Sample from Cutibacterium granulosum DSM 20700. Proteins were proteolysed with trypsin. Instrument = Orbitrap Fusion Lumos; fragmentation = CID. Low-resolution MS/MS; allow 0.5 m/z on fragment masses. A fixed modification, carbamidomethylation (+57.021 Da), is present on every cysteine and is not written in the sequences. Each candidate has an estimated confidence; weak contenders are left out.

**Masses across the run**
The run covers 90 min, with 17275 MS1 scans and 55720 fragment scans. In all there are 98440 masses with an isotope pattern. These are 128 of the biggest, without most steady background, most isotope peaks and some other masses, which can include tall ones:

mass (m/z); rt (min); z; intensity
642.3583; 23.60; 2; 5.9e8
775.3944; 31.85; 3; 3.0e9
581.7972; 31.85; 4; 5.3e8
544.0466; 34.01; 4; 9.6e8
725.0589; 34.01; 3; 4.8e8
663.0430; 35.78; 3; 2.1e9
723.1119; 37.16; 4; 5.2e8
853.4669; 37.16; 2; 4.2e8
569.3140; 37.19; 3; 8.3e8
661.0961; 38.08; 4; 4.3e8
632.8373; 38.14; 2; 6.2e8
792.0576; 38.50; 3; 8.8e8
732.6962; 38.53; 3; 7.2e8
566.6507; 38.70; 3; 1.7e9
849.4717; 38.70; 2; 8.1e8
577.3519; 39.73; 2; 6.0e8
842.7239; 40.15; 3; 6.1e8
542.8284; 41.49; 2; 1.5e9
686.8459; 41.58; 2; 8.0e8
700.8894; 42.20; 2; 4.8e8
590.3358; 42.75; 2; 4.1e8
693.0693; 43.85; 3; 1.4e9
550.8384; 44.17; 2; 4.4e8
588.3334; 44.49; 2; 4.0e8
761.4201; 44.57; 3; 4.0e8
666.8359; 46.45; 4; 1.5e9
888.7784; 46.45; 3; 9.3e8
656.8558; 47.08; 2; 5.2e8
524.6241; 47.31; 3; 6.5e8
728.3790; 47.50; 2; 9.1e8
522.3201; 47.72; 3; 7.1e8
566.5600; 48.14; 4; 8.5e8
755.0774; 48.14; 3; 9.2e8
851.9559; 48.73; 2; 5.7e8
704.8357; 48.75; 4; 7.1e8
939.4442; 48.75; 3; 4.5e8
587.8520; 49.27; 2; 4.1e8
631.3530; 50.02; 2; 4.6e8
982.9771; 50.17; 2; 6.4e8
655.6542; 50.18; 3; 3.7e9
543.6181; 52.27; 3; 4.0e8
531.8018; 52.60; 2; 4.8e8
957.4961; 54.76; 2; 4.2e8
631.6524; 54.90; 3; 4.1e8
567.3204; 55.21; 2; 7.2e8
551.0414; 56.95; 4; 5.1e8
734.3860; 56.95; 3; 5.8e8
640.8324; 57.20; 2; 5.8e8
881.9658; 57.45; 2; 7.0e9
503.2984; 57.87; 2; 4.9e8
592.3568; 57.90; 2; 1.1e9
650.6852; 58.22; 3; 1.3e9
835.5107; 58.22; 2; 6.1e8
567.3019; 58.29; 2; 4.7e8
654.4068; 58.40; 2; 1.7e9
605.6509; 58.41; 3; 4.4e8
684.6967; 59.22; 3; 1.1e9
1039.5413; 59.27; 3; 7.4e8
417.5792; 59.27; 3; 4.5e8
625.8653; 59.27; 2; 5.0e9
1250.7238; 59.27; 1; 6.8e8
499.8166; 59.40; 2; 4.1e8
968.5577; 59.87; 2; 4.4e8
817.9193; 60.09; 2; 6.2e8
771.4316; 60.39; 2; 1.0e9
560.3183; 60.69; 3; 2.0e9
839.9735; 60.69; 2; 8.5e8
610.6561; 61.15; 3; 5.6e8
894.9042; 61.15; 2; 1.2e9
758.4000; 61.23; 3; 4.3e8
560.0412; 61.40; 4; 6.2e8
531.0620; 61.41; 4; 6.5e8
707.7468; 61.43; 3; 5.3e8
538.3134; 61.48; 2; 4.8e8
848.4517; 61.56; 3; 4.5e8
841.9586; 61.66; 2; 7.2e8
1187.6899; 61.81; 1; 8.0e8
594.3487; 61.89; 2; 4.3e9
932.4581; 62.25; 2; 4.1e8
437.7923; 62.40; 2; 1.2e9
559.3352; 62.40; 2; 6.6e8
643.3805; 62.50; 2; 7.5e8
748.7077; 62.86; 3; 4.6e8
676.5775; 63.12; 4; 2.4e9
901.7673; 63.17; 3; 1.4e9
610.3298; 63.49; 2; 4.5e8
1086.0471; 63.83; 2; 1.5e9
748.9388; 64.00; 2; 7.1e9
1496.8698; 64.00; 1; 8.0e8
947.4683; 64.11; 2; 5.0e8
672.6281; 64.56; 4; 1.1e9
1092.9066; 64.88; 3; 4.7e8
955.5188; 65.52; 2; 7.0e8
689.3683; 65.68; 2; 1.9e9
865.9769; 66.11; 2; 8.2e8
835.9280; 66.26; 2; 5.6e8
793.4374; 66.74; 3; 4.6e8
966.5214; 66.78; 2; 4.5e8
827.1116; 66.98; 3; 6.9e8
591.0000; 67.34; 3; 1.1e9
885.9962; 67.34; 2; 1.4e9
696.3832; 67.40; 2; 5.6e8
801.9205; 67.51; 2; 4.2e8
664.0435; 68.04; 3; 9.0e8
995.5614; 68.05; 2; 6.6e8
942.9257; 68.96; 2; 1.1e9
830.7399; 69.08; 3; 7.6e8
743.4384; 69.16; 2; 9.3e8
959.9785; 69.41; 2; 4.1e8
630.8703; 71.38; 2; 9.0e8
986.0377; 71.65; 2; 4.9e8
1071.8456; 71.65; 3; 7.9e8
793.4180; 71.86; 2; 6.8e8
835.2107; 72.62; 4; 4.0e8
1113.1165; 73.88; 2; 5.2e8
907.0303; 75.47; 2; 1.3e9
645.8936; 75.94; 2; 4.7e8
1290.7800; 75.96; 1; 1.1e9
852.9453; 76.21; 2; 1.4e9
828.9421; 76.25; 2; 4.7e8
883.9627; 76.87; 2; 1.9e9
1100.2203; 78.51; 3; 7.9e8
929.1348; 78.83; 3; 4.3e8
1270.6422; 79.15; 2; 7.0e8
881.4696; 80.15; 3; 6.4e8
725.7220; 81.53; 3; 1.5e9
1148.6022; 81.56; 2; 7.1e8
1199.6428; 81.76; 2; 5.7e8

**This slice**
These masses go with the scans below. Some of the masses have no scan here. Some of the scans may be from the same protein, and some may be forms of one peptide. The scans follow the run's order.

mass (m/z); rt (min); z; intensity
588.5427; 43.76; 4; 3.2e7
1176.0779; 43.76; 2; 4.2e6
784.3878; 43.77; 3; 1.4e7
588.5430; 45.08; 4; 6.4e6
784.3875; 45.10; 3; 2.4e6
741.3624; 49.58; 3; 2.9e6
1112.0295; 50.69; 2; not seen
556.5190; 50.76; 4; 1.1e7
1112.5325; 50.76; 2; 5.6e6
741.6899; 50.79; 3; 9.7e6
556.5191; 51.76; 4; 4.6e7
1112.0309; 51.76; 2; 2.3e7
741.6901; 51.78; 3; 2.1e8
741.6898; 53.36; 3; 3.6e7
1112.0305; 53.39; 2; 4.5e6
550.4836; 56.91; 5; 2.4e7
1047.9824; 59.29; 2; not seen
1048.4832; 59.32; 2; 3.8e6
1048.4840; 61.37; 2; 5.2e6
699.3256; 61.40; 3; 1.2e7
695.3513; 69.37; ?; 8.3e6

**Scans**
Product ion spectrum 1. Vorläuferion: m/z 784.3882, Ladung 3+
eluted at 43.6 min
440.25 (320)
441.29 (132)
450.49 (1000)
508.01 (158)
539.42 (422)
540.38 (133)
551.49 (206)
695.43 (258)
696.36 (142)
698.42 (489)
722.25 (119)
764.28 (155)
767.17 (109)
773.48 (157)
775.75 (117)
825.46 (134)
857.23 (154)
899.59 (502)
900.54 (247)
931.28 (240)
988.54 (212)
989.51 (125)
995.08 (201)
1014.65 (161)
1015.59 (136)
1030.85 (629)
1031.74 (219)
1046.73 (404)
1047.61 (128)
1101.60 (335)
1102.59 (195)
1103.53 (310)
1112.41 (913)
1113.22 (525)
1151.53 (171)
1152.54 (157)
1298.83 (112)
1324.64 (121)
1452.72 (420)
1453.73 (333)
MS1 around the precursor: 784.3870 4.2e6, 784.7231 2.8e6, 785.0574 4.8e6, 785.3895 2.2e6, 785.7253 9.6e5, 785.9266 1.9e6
Candidates, best first:
  KYAEFGEYYVSN[+0.9840]GFGVVHRK, 95%
Source protein: Phosphoglycerate kinase (pgk, A0A9X5LUR8)
Explained peaks: 440.25 [y3], 539.42 [y4], 695.43 [y6], 899.59 [y8], 450.49 [y8^2+], 1014.65 [y9], 508.01 [y9^2+], 1101.60 [y10], 551.49 [y10^2+], 764.28 [y13^2+], 857.23 [y15^2+], 995.08 [y17^2+], 1030.85 [y18^2+], 1112.41 [y19^2+], 825.46 [b7], 988.54 [b8], 1151.53 [b9], 1452.72 [b12], 441.29 [y3 isotope], 540.38 [y4 isotope], 900.54 [y8 isotope], 989.51 [b8 isotope], 1102.59 [y10 isotope], 1152.54 [b9 isotope], 1453.73 [b12 isotope]

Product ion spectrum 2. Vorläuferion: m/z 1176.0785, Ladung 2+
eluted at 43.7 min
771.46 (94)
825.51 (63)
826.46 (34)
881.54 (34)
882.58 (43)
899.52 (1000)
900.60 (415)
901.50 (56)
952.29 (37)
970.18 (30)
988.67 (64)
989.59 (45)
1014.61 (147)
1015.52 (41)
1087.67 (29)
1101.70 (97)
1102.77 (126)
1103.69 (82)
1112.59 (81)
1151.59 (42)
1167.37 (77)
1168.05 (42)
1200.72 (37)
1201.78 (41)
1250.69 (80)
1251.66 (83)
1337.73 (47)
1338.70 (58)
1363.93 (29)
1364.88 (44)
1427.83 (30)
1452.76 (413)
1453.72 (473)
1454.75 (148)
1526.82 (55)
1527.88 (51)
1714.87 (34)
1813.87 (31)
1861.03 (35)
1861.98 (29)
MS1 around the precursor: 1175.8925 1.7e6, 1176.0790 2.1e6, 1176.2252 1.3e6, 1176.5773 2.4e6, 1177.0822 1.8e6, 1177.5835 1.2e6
The same neutral mass as scan 1, at another charge and at about the same time. Recurring here: that scan's b7, b8, b9, b12, y8, y9 and y10.
Candidates, best first:
  KYAEFGEYYVSN[+0.9840]GFGVVHRK, 90%
Source protein: Phosphoglycerate kinase (pgk, A0A9X5LUR8)
Explained peaks: 899.52 [y8], 1014.61 [y9], 1101.70 [y10], 1200.72 [y11], 1363.93 [y12], 1526.82 [y13], 825.51 [b7], 988.67 [b8], 1151.59 [b9], 1250.69 [b10], 1337.73 [b11], 1452.76 [b12], 881.54 [y8-H2O], 882.58 [y8-NH3], 1167.37 [precursor-H2O^2+], 826.46 [b7 isotope], 900.60 [y8 isotope], 989.59 [b8 isotope], 1015.52 [y9 isotope], 1527.88 [y13 isotope]

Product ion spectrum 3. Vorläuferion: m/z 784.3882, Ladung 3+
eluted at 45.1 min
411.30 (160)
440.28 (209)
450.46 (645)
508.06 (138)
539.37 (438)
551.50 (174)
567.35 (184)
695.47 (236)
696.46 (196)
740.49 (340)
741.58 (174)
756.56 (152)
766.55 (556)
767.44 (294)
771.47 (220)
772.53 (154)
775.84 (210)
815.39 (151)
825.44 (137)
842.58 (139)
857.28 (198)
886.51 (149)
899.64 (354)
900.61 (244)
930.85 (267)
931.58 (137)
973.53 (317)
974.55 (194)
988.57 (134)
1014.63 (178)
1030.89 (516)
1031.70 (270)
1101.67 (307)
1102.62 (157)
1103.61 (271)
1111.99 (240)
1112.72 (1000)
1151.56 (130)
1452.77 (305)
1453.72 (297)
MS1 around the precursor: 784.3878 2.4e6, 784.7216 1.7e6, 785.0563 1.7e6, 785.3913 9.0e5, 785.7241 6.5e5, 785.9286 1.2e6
Same precursor as scan 1. The peaks in common include that scan's y8, y8^2+, y9, y9^2+, y10, y10^2+, y18^2+ and y19^2+.
Candidates, best first:
  KYAEFGEYYVSN[+0.9840]GFGVVHRK, 98%
Source protein: Phosphoglycerate kinase (pgk, A0A9X5LUR8)
Explained peaks: 440.28 [y3], 539.37 [y4], 695.47 [y6], 842.58 [y7], 899.64 [y8], 450.46 [y8^2+], 1014.63 [y9], 508.06 [y9^2+], 1101.67 [y10], 551.50 [y10^2+], 930.85 [y16^2+], 1030.89 [y18^2+], 1111.99 [y19^2+], 825.44 [b7], 988.57 [b8], 1151.56 [b9], 1452.77 [b12], 857.28 [y15^2+ or b15^2+], 900.61 [y8 isotope], 1102.62 [y10 isotope], 1453.72 [b12 isotope]

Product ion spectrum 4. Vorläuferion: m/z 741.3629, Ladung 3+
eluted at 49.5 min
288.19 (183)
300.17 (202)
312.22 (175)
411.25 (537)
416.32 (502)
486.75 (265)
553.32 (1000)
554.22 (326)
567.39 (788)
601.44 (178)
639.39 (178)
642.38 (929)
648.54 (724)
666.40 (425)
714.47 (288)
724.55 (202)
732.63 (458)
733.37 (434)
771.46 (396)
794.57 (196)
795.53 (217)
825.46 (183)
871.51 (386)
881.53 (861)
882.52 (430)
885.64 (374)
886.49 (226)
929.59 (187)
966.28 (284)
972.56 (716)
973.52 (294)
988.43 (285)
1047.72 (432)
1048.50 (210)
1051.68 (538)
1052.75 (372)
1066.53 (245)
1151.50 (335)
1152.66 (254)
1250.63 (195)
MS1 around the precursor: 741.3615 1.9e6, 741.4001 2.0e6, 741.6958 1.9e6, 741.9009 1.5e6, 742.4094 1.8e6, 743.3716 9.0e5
Relative to scan 2, this peptide measures about 129.08 Da lighter. The peaks in common include scan 2's b7, b8, b9 and b10. Shifted by that mass: that scan's y9 to 885.64 (y8 here), y10 to 972.56 (y9 here).
Candidates, best first:
  KYAEFGEYYVSNGFGVVHR, 99%
Source protein: Phosphoglycerate kinase (pgk, A0A9X5LUR8)
Explained peaks: 312.22 [y2], 411.25 [y3], 567.39 [y5], 714.47 [y6], 771.46 [y7], 885.64 [y8], 972.56 [y9], 486.75 [y9^2+], 966.28 [y17^2+], 1047.72 [y18^2+], 639.39 [b5], 825.46 [b7], 988.43 [b8], 1151.50 [b9], 1250.63 [b10], 886.49 [y8 isotope], 973.52 [y9 isotope], 1152.66 [b9 isotope]

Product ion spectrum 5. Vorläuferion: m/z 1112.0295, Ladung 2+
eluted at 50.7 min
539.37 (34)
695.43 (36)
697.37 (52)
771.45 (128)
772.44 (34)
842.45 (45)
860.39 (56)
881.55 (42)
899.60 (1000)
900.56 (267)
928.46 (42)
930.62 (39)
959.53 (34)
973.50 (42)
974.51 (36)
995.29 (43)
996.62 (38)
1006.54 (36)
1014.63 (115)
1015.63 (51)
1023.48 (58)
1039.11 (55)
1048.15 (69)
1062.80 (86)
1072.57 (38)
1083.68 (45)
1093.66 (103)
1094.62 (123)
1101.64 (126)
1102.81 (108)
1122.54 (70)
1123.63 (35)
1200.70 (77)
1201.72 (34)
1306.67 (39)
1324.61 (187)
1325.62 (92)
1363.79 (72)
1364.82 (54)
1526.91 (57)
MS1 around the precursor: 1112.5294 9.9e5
Compared with scan 2, the neutral mass is about 128.10 Da lighter. Recurring here: scan 2's y8, y9, y10, y11, y12 and y13. Shifted by that mass: that scan's b7 to 697.37 (b6 here), b8 to 860.39 (b7 here), b9 to 1023.48 (b8 here), b10 to 1122.54 (b9 here), b12 to 1324.61 (b11 here).
Candidates, best first:
  YAEFGEYYVSN[+0.9840]GFGVVHRK, 99%
Source protein: Phosphoglycerate kinase (pgk, A0A9X5LUR8)
Explained peaks: 539.37 [y4], 695.43 [y6], 899.60 [y8], 1014.63 [y9], 1101.64 [y10], 1200.70 [y11], 1363.79 [y12], 1526.91 [y13], 930.62 [y16^2+], 697.37 [b6], 860.39 [b7], 1023.48 [b8], 1122.54 [b9], 1324.61 [b11], 881.55 [y8-H2O], 996.62 [y9-H2O], 1083.68 [y10-H2O], 1306.67 [b11-H2O], 1094.62 [a9], 900.56 [y8 isotope], 1015.63 [y9 isotope], 1102.81 [y10 isotope], 1123.63 [b9 isotope], 1201.72 [y11 isotope], 1325.62 [b11 isotope], 1364.82 [y12 isotope]

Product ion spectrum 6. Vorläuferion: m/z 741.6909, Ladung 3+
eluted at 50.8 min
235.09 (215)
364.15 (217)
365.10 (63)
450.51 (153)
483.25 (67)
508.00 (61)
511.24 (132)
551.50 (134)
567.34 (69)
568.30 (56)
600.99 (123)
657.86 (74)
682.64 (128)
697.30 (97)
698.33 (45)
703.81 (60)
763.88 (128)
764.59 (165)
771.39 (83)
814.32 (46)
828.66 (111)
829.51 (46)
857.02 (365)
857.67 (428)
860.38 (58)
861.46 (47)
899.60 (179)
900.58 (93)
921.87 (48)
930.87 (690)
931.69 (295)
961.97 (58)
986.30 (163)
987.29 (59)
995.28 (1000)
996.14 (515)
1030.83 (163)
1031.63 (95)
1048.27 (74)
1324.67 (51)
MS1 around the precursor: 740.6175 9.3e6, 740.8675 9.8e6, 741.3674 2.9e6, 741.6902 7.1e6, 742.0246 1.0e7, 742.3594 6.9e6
Same neutral mass as scan 5, at another charge and at about the same time. Shared peaks include that scan's b6, b7, b11, y8 and y16^2+.
Candidates, best first:
  YAEFGEYYVSN[+0.9840]GFGVVHRK, 95%
Source protein: Phosphoglycerate kinase (pgk, A0A9X5LUR8)
Explained peaks: 899.60 [y8], 450.51 [y8^2+], 508.00 [y9^2+], 551.50 [y10^2+], 600.99 [y11^2+], 763.88 [y13^2+], 828.66 [y14^2+], 857.02 [y15^2+], 930.87 [y16^2+], 995.28 [y17^2+], 1030.83 [y18^2+], 235.09 [b2], 364.15 [b3], 511.24 [b4], 568.30 [b5], 697.30 [b6], 860.38 [b7], 1324.67 [b11], 483.25 [a4], 682.64 [y12^2+ or b12-H2O^2+], 365.10 [b3 isotope], 698.33 [b6 isotope], 900.58 [y8 isotope]

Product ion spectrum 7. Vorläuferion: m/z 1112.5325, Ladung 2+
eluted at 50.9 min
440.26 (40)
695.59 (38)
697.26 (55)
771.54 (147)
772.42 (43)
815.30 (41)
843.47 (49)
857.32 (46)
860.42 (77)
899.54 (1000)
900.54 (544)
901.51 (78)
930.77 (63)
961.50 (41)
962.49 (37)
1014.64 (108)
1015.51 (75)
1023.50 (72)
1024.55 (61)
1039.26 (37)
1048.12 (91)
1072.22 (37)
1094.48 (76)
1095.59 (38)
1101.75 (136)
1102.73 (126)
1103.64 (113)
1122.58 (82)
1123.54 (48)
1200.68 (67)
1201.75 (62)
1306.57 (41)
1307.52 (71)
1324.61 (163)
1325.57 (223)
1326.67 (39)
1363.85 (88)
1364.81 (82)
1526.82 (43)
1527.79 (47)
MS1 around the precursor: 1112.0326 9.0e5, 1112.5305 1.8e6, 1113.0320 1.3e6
Candidates, best first:
  YAEFGEYYVSN[+0.9840]GFGVVHRK selected as M+1, 50%
  other, 50%
Source protein: Phosphoglycerate kinase (pgk, A0A9X5LUR8), if the peptide is right
Explained peaks: 440.26 [y3], 695.59 [y6], 899.54 [y8], 1014.64 [y9], 1101.75 [y10], 1200.68 [y11], 1363.85 [y12], 1526.82 [y13], 930.77 [y16^2+], 697.26 [b6], 860.42 [b7], 1023.50 [b8], 1122.58 [b9], 1324.61 [b11], 1306.57 [b11-H2O], 1307.52 [b11-NH3], 1094.48 [a9], 900.54 [y8 isotope], 1015.51 [y9 isotope], 1123.54 [b9 isotope], 1201.75 [y11 isotope], 1364.81 [y12 isotope], 1527.79 [y13 isotope]

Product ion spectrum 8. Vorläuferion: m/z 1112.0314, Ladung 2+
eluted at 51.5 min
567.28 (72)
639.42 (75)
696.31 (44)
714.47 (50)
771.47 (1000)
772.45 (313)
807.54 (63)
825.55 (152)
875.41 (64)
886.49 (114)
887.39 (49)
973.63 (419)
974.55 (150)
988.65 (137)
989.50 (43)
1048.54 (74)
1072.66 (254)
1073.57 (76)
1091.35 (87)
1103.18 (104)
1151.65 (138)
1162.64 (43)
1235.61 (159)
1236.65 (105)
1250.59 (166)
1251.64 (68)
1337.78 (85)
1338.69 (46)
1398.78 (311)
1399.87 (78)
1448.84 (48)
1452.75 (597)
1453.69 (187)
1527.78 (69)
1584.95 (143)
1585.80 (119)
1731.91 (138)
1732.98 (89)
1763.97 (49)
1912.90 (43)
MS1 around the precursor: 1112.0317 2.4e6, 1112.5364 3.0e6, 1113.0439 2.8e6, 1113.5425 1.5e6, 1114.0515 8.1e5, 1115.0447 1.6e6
Against scan 4, this peptide measures about 0.98 Da heavier. Shared peaks include scan 4's b5, b7, b8, b9, b10, y5, y6 and y7.
Candidates, best first:
  KYAEFGEYYVSN[+0.9840]GFGVVHR, 98%
Source protein: Phosphoglycerate kinase (pgk, A0A9X5LUR8)
Explained peaks: 567.28 [y5], 714.47 [y6], 771.47 [y7], 886.49 [y8], 973.63 [y9], 1072.66 [y10], 1235.61 [y11], 1398.78 [y12], 1527.78 [y13], 1584.95 [y14], 1731.91 [y15], 639.42 [b5], 696.31 [b6], 825.55 [b7], 988.65 [b8], 1151.65 [b9], 1250.59 [b10], 1337.78 [b11], 1452.75 [b12], 807.54 [b7-H2O], 1103.18 [precursor-H2O^2+], 772.45 [y7 isotope], 887.39 [y8 isotope], 974.55 [y9 isotope], 989.50 [b8 isotope], 1073.57 [y10 isotope], 1236.65 [y11 isotope], 1251.64 [b10 isotope], 1338.69 [b11 isotope], 1399.87 [y12 isotope], 1453.69 [b12 isotope], 1585.80 [y14 isotope], 1732.98 [y15 isotope]

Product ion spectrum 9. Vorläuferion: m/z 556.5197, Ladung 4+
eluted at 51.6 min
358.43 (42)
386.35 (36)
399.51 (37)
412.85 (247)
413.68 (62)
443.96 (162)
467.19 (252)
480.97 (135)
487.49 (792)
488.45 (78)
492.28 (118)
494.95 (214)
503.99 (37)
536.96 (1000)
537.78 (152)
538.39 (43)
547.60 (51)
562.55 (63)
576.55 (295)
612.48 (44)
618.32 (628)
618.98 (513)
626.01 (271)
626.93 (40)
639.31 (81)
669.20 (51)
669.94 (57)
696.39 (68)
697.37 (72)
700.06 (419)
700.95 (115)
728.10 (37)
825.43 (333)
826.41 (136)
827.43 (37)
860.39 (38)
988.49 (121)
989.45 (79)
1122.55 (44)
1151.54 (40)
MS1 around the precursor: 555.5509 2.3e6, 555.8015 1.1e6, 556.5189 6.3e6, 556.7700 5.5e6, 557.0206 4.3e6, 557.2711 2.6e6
The same neutral mass as scan 8, in a different charge state and at about the same time. Shared peaks include that scan's b5, b7, b8 and b9.
Candidates, best first:
  KYAEFGEYYVSN[+0.9840]GFGVVHR, 85%
  other, 15%
Source protein: Phosphoglycerate kinase (pgk, A0A9X5LUR8)
Explained peaks: 386.35 [y7^2+], 443.96 [y8^2+], 487.49 [y9^2+], 536.96 [y10^2+], 618.32 [y11^2+], 412.85 [y11^3+], 700.06 [y12^2+], 467.19 [y12^3+], 492.28 [b4], 639.31 [b5], 825.43 [b7], 988.49 [b8], 494.95 [b8^2+], 1151.54 [b9], 576.55 [b9^2+], 626.01 [b10^2+], 697.37 [y6-NH3], 826.41 [b7 isotope], 989.45 [b8 isotope]

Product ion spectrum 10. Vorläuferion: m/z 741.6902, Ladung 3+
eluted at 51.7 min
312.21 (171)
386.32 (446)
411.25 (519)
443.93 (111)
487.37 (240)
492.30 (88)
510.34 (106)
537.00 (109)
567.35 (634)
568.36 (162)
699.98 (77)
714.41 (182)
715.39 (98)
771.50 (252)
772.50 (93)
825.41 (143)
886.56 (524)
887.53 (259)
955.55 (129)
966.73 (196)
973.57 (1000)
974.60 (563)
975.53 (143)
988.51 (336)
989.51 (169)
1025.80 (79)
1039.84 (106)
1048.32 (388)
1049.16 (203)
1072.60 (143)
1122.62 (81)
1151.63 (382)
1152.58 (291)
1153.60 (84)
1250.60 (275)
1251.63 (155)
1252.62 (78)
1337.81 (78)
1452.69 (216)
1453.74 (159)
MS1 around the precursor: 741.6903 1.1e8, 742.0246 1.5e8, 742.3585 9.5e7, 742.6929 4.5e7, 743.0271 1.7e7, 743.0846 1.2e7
The same neutral mass as scan 8, at another charge and at about the same time. Recurring here: that scan's b11, b12, y5, y6, y7, y8, y9 and y10.
Candidates, best first:
  KYAEFGEYYVSN[+0.9840]GFGVVHR, 98%
Source protein: Phosphoglycerate kinase (pgk, A0A9X5LUR8)
Explained peaks: 312.21 [y2], 411.25 [y3], 510.34 [y4], 567.35 [y5], 714.41 [y6], 771.50 [y7], 386.32 [y7^2+], 886.56 [y8], 443.93 [y8^2+], 973.57 [y9], 487.37 [y9^2+], 1072.60 [y10], 537.00 [y10^2+], 699.98 [y12^2+], 966.73 [y17^2+], 1048.32 [y18^2+], 492.30 [b4], 825.41 [b7], 988.51 [b8], 1151.63 [b9], 1250.60 [b10], 1337.81 [b11], 1452.69 [b12], 955.55 [y9-H2O], 568.36 [y5 isotope], 715.39 [y6 isotope], 772.50 [y7 isotope], 887.53 [y8 isotope], 974.60 [y9 isotope], 989.51 [b8 isotope], 1152.58 [b9 isotope], 1251.63 [b10 isotope], 1453.74 [b12 isotope]

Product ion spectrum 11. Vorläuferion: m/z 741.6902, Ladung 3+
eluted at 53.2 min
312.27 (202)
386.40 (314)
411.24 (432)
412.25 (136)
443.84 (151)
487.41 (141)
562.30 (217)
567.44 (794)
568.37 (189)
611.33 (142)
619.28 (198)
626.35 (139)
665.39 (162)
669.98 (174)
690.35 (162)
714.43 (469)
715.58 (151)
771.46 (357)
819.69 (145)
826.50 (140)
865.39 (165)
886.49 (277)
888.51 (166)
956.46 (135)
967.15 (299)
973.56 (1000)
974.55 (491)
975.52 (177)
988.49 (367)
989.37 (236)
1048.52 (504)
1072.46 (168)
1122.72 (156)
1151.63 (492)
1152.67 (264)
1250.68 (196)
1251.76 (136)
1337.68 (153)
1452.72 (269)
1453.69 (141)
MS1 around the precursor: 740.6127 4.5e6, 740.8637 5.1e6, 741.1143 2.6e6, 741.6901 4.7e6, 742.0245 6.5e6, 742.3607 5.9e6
Same precursor as scan 10, but 2 min later. Shared peaks include scan 10's y6, y7, y7^2+, y8, y8^2+, y9, y9^2+ and y10.
Candidates, best first:
  KYAEFGEYYVSN[+0.9840]GFGVVHR, 99%
Source protein: Phosphoglycerate kinase (pgk, A0A9X5LUR8)
Explained peaks: 312.27 [y2], 411.24 [y3], 567.44 [y5], 714.43 [y6], 771.46 [y7], 386.40 [y7^2+], 886.49 [y8], 443.84 [y8^2+], 973.56 [y9], 487.41 [y9^2+], 1072.46 [y10], 988.49 [b8], 1151.63 [b9], 1250.68 [b10], 1337.68 [b11], 1452.72 [b12], 956.46 [b17^2+], 412.25 [y3 isotope], 568.37 [y5 isotope], 715.58 [y6 isotope], 974.55 [y9 isotope], 989.37 [b8 isotope], 1152.67 [b9 isotope], 1251.76 [b10 isotope], 1453.69 [b12 isotope]

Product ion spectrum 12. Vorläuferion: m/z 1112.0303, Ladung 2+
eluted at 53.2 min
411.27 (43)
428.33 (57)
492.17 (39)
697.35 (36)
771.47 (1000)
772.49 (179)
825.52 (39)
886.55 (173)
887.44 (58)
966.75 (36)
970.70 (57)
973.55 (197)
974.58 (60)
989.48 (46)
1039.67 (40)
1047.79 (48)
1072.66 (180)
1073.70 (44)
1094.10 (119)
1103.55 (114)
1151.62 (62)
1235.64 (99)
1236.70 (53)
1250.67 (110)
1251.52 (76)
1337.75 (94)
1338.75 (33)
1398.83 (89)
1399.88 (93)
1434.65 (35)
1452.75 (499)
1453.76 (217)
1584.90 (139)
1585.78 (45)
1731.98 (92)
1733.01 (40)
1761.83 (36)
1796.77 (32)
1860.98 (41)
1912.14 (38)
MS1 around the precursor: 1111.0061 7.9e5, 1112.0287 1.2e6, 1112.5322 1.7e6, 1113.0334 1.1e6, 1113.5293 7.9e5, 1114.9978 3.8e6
The same precursor as scan 8, but 2 min later. The peaks in common include that scan's y7, y8, y9, y10, y11, y12, y14 and y15.
Candidates, best first:
  KYAEFGEYYVSN[+0.9840]GFGVVHR, 98%
Source protein: Phosphoglycerate kinase (pgk, A0A9X5LUR8)
Explained peaks: 411.27 [y3], 771.47 [y7], 886.55 [y8], 973.55 [y9], 1072.66 [y10], 1235.64 [y11], 1398.83 [y12], 1584.90 [y14], 1731.98 [y15], 1860.98 [y16], 966.75 [y17^2+], 825.52 [b7], 1151.62 [b9], 1250.67 [b10], 1337.75 [b11], 1452.75 [b12], 1912.14 [b17], 697.35 [y6-NH3], 970.70 [b8-H2O], 1434.65 [b12-H2O], 772.49 [y7 isotope], 887.44 [y8 isotope], 974.58 [y9 isotope], 1073.70 [y10 isotope], 1236.70 [y11 isotope], 1251.52 [b10 isotope], 1338.75 [b11 isotope], 1399.88 [y12 isotope], 1453.76 [b12 isotope], 1585.78 [y14 isotope], 1733.01 [y15 isotope]

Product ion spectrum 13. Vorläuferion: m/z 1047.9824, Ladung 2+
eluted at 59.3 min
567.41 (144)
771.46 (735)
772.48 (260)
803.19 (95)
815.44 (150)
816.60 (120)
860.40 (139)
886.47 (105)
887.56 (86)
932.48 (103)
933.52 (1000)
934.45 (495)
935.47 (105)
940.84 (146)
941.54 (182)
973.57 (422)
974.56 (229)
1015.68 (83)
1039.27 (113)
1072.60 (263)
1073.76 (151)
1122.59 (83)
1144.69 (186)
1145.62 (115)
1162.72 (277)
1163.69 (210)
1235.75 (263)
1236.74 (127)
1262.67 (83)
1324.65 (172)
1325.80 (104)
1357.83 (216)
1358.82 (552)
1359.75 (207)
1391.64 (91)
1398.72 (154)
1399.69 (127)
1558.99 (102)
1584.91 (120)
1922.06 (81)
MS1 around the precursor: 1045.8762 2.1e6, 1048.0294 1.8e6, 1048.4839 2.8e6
Relative to scan 5, this peptide measures about 128.09 Da lighter. The peaks in common include scan 5's b7, b9 and b11. Moved by the same mass: scan 5's y6 to 567.41 (y5 here), y8 to 771.46 (y7 here), y9 to 886.47 (y8 here), y10 to 973.57 (y9 here), y11 to 1072.60 (y10 here).
Candidates, best first:
  YAEFGEYYVSN[+0.9840]GFGVVHR, 90%
Source protein: Phosphoglycerate kinase (pgk, A0A9X5LUR8)
Explained peaks: 567.41 [y5], 771.46 [y7], 886.47 [y8], 973.57 [y9], 1072.60 [y10], 1235.75 [y11], 1398.72 [y12], 1584.91 [y14], 860.40 [b7], 1122.59 [b9], 1324.65 [b11], 1039.27 [precursor-H2O^2+], 772.48 [y7 isotope], 974.56 [y9 isotope], 1073.76 [y10 isotope], 1236.74 [y11 isotope], 1325.80 [b11 isotope], 1399.69 [y12 isotope]

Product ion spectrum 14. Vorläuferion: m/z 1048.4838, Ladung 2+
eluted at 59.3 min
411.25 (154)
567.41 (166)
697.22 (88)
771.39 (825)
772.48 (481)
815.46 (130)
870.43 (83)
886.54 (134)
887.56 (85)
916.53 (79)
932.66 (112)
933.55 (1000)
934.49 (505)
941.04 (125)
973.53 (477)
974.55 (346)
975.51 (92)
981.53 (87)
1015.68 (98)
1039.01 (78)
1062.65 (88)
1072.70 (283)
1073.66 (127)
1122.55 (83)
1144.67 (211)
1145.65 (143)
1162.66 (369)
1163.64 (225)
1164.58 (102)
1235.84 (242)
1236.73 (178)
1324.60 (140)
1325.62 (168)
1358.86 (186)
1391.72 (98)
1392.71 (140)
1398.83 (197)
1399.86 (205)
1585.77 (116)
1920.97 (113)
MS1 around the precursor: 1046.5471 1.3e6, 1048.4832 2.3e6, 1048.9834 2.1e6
Candidates, best first:
  YAEFGEYYVSN[+0.9840]GFGVVHR selected as M+1, 35%
  other, 65%
Source protein: Phosphoglycerate kinase (pgk, A0A9X5LUR8), if the peptide is right
Explained peaks: 411.25 [y3], 567.41 [y5], 771.39 [y7], 886.54 [y8], 973.53 [y9], 1072.70 [y10], 1235.84 [y11], 1398.83 [y12], 697.22 [b6], 1122.55 [b9], 1324.60 [b11], 1585.77 [b14], 1920.97 [b17], 1039.01 [precursor-H2O^2+], 772.48 [y7 isotope], 887.56 [y8 isotope], 974.55 [y9 isotope], 1073.66 [y10 isotope], 1236.73 [y11 isotope], 1399.86 [y12 isotope]

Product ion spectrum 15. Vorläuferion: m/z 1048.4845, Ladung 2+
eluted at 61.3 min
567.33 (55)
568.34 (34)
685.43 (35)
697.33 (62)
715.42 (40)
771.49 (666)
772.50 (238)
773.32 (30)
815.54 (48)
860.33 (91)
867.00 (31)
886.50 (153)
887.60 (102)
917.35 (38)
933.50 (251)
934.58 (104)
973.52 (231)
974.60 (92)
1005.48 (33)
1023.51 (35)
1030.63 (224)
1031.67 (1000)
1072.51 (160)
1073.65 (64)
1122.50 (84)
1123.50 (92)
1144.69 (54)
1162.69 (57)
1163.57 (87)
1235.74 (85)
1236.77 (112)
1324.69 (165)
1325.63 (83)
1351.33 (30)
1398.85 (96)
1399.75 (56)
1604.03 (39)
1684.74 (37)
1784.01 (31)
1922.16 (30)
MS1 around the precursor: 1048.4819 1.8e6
Candidates, best first:
  YAEFGEYYVSN[+0.9840]GFGVVHR selected as M+1, 65%
  other, 35%
Source protein: Phosphoglycerate kinase (pgk, A0A9X5LUR8), if the peptide is right
Explained peaks: 567.33 [y5], 771.49 [y7], 886.50 [y8], 973.52 [y9], 1072.51 [y10], 1235.74 [y11], 1398.85 [y12], 697.33 [b6], 860.33 [b7], 1023.51 [b8], 1122.50 [b9], 1324.69 [b11], 1684.74 [b15], 1784.01 [b16], 1005.48 [b8-H2O], 772.50 [y7 isotope], 887.60 [y8 isotope], 974.60 [y9 isotope], 1073.65 [y10 isotope], 1325.63 [b11 isotope], 1399.75 [y12 isotope]

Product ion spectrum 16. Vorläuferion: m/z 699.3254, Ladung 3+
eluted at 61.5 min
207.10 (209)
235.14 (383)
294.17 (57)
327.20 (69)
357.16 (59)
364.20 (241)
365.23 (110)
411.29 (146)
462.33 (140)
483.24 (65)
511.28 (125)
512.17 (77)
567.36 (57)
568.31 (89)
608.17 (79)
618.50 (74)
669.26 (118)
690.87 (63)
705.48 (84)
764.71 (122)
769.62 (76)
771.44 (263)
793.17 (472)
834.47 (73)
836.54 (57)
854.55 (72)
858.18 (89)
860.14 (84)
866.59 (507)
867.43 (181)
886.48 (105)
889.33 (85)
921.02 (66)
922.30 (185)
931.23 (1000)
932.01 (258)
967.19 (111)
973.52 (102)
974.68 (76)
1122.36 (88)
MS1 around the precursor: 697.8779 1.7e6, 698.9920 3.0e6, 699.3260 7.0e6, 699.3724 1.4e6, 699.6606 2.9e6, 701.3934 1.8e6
Candidates, best first:
  YAEFGEYYVSN[+0.9840]GFGVVHR selected as M+1, 90%
Source protein: Phosphoglycerate kinase (pgk, A0A9X5LUR8)
Explained peaks: 411.29 [y3], 567.36 [y5], 771.44 [y7], 886.48 [y8], 973.52 [y9], 618.50 [y11^2+], 866.59 [y15^2+], 931.23 [y16^2+], 235.14 [b2], 364.20 [b3], 511.28 [b4], 568.31 [b5], 1122.36 [b9], 294.17 [y2-H2O], 690.87 [y12-H2O^2+], 207.10 [a2], 483.24 [a4], 669.26 [a6], 764.71 [y13^2+ or b13^2+], 793.17 [y14^2+ or b14^2+], 974.68 [y9 isotope]

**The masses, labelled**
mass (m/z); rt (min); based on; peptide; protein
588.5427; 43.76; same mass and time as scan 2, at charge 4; KYAEFGEYYVSN[+0.9840]GFGVVHRK; pgk
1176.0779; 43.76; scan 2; KYAEFGEYYVSN[+0.9840]GFGVVHRK; pgk
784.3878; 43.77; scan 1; KYAEFGEYYVSN[+0.9840]GFGVVHRK; pgk
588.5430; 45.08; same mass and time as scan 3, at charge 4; KYAEFGEYYVSN[+0.9840]GFGVVHRK; pgk
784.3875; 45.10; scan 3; KYAEFGEYYVSN[+0.9840]GFGVVHRK; pgk
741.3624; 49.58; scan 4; KYAEFGEYYVSNGFGVVHR; pgk
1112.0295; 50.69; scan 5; YAEFGEYYVSN[+0.9840]GFGVVHRK; pgk
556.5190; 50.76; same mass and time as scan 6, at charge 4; YAEFGEYYVSN[+0.9840]GFGVVHRK; pgk
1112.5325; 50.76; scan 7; YAEFGEYYVSN[+0.9840]GFGVVHRK selected as M+1 (uncertain); pgk, if the peptide is right
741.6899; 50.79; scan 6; YAEFGEYYVSN[+0.9840]GFGVVHRK; pgk
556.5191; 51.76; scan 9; KYAEFGEYYVSN[+0.9840]GFGVVHR; pgk
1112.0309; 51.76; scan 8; KYAEFGEYYVSN[+0.9840]GFGVVHR; pgk
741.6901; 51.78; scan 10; KYAEFGEYYVSN[+0.9840]GFGVVHR; pgk
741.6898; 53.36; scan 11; KYAEFGEYYVSN[+0.9840]GFGVVHR; pgk
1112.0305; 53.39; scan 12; KYAEFGEYYVSN[+0.9840]GFGVVHR; pgk
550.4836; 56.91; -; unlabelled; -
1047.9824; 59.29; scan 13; YAEFGEYYVSN[+0.9840]GFGVVHR; pgk
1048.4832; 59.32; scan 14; YAEFGEYYVSN[+0.9840]GFGVVHR selected as M+1 (only a guess); pgk, if the peptide is right
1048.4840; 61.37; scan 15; YAEFGEYYVSN[+0.9840]GFGVVHR selected as M+1 (uncertain); pgk, if the peptide is right
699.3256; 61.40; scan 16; YAEFGEYYVSN[+0.9840]GFGVVHR selected as M+1; pgk
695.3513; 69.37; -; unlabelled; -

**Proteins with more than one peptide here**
- Scans 1, 2, 3, 4, 5, 6, 8, 9, 10, 11, 12, 13 and 16: 4 peptides of Phosphoglycerate kinase (pgk, A0A9X5LUR8). These scans cover residues 136-155 of its 402 residues. Scans 7, 14 and 15 may belong here too.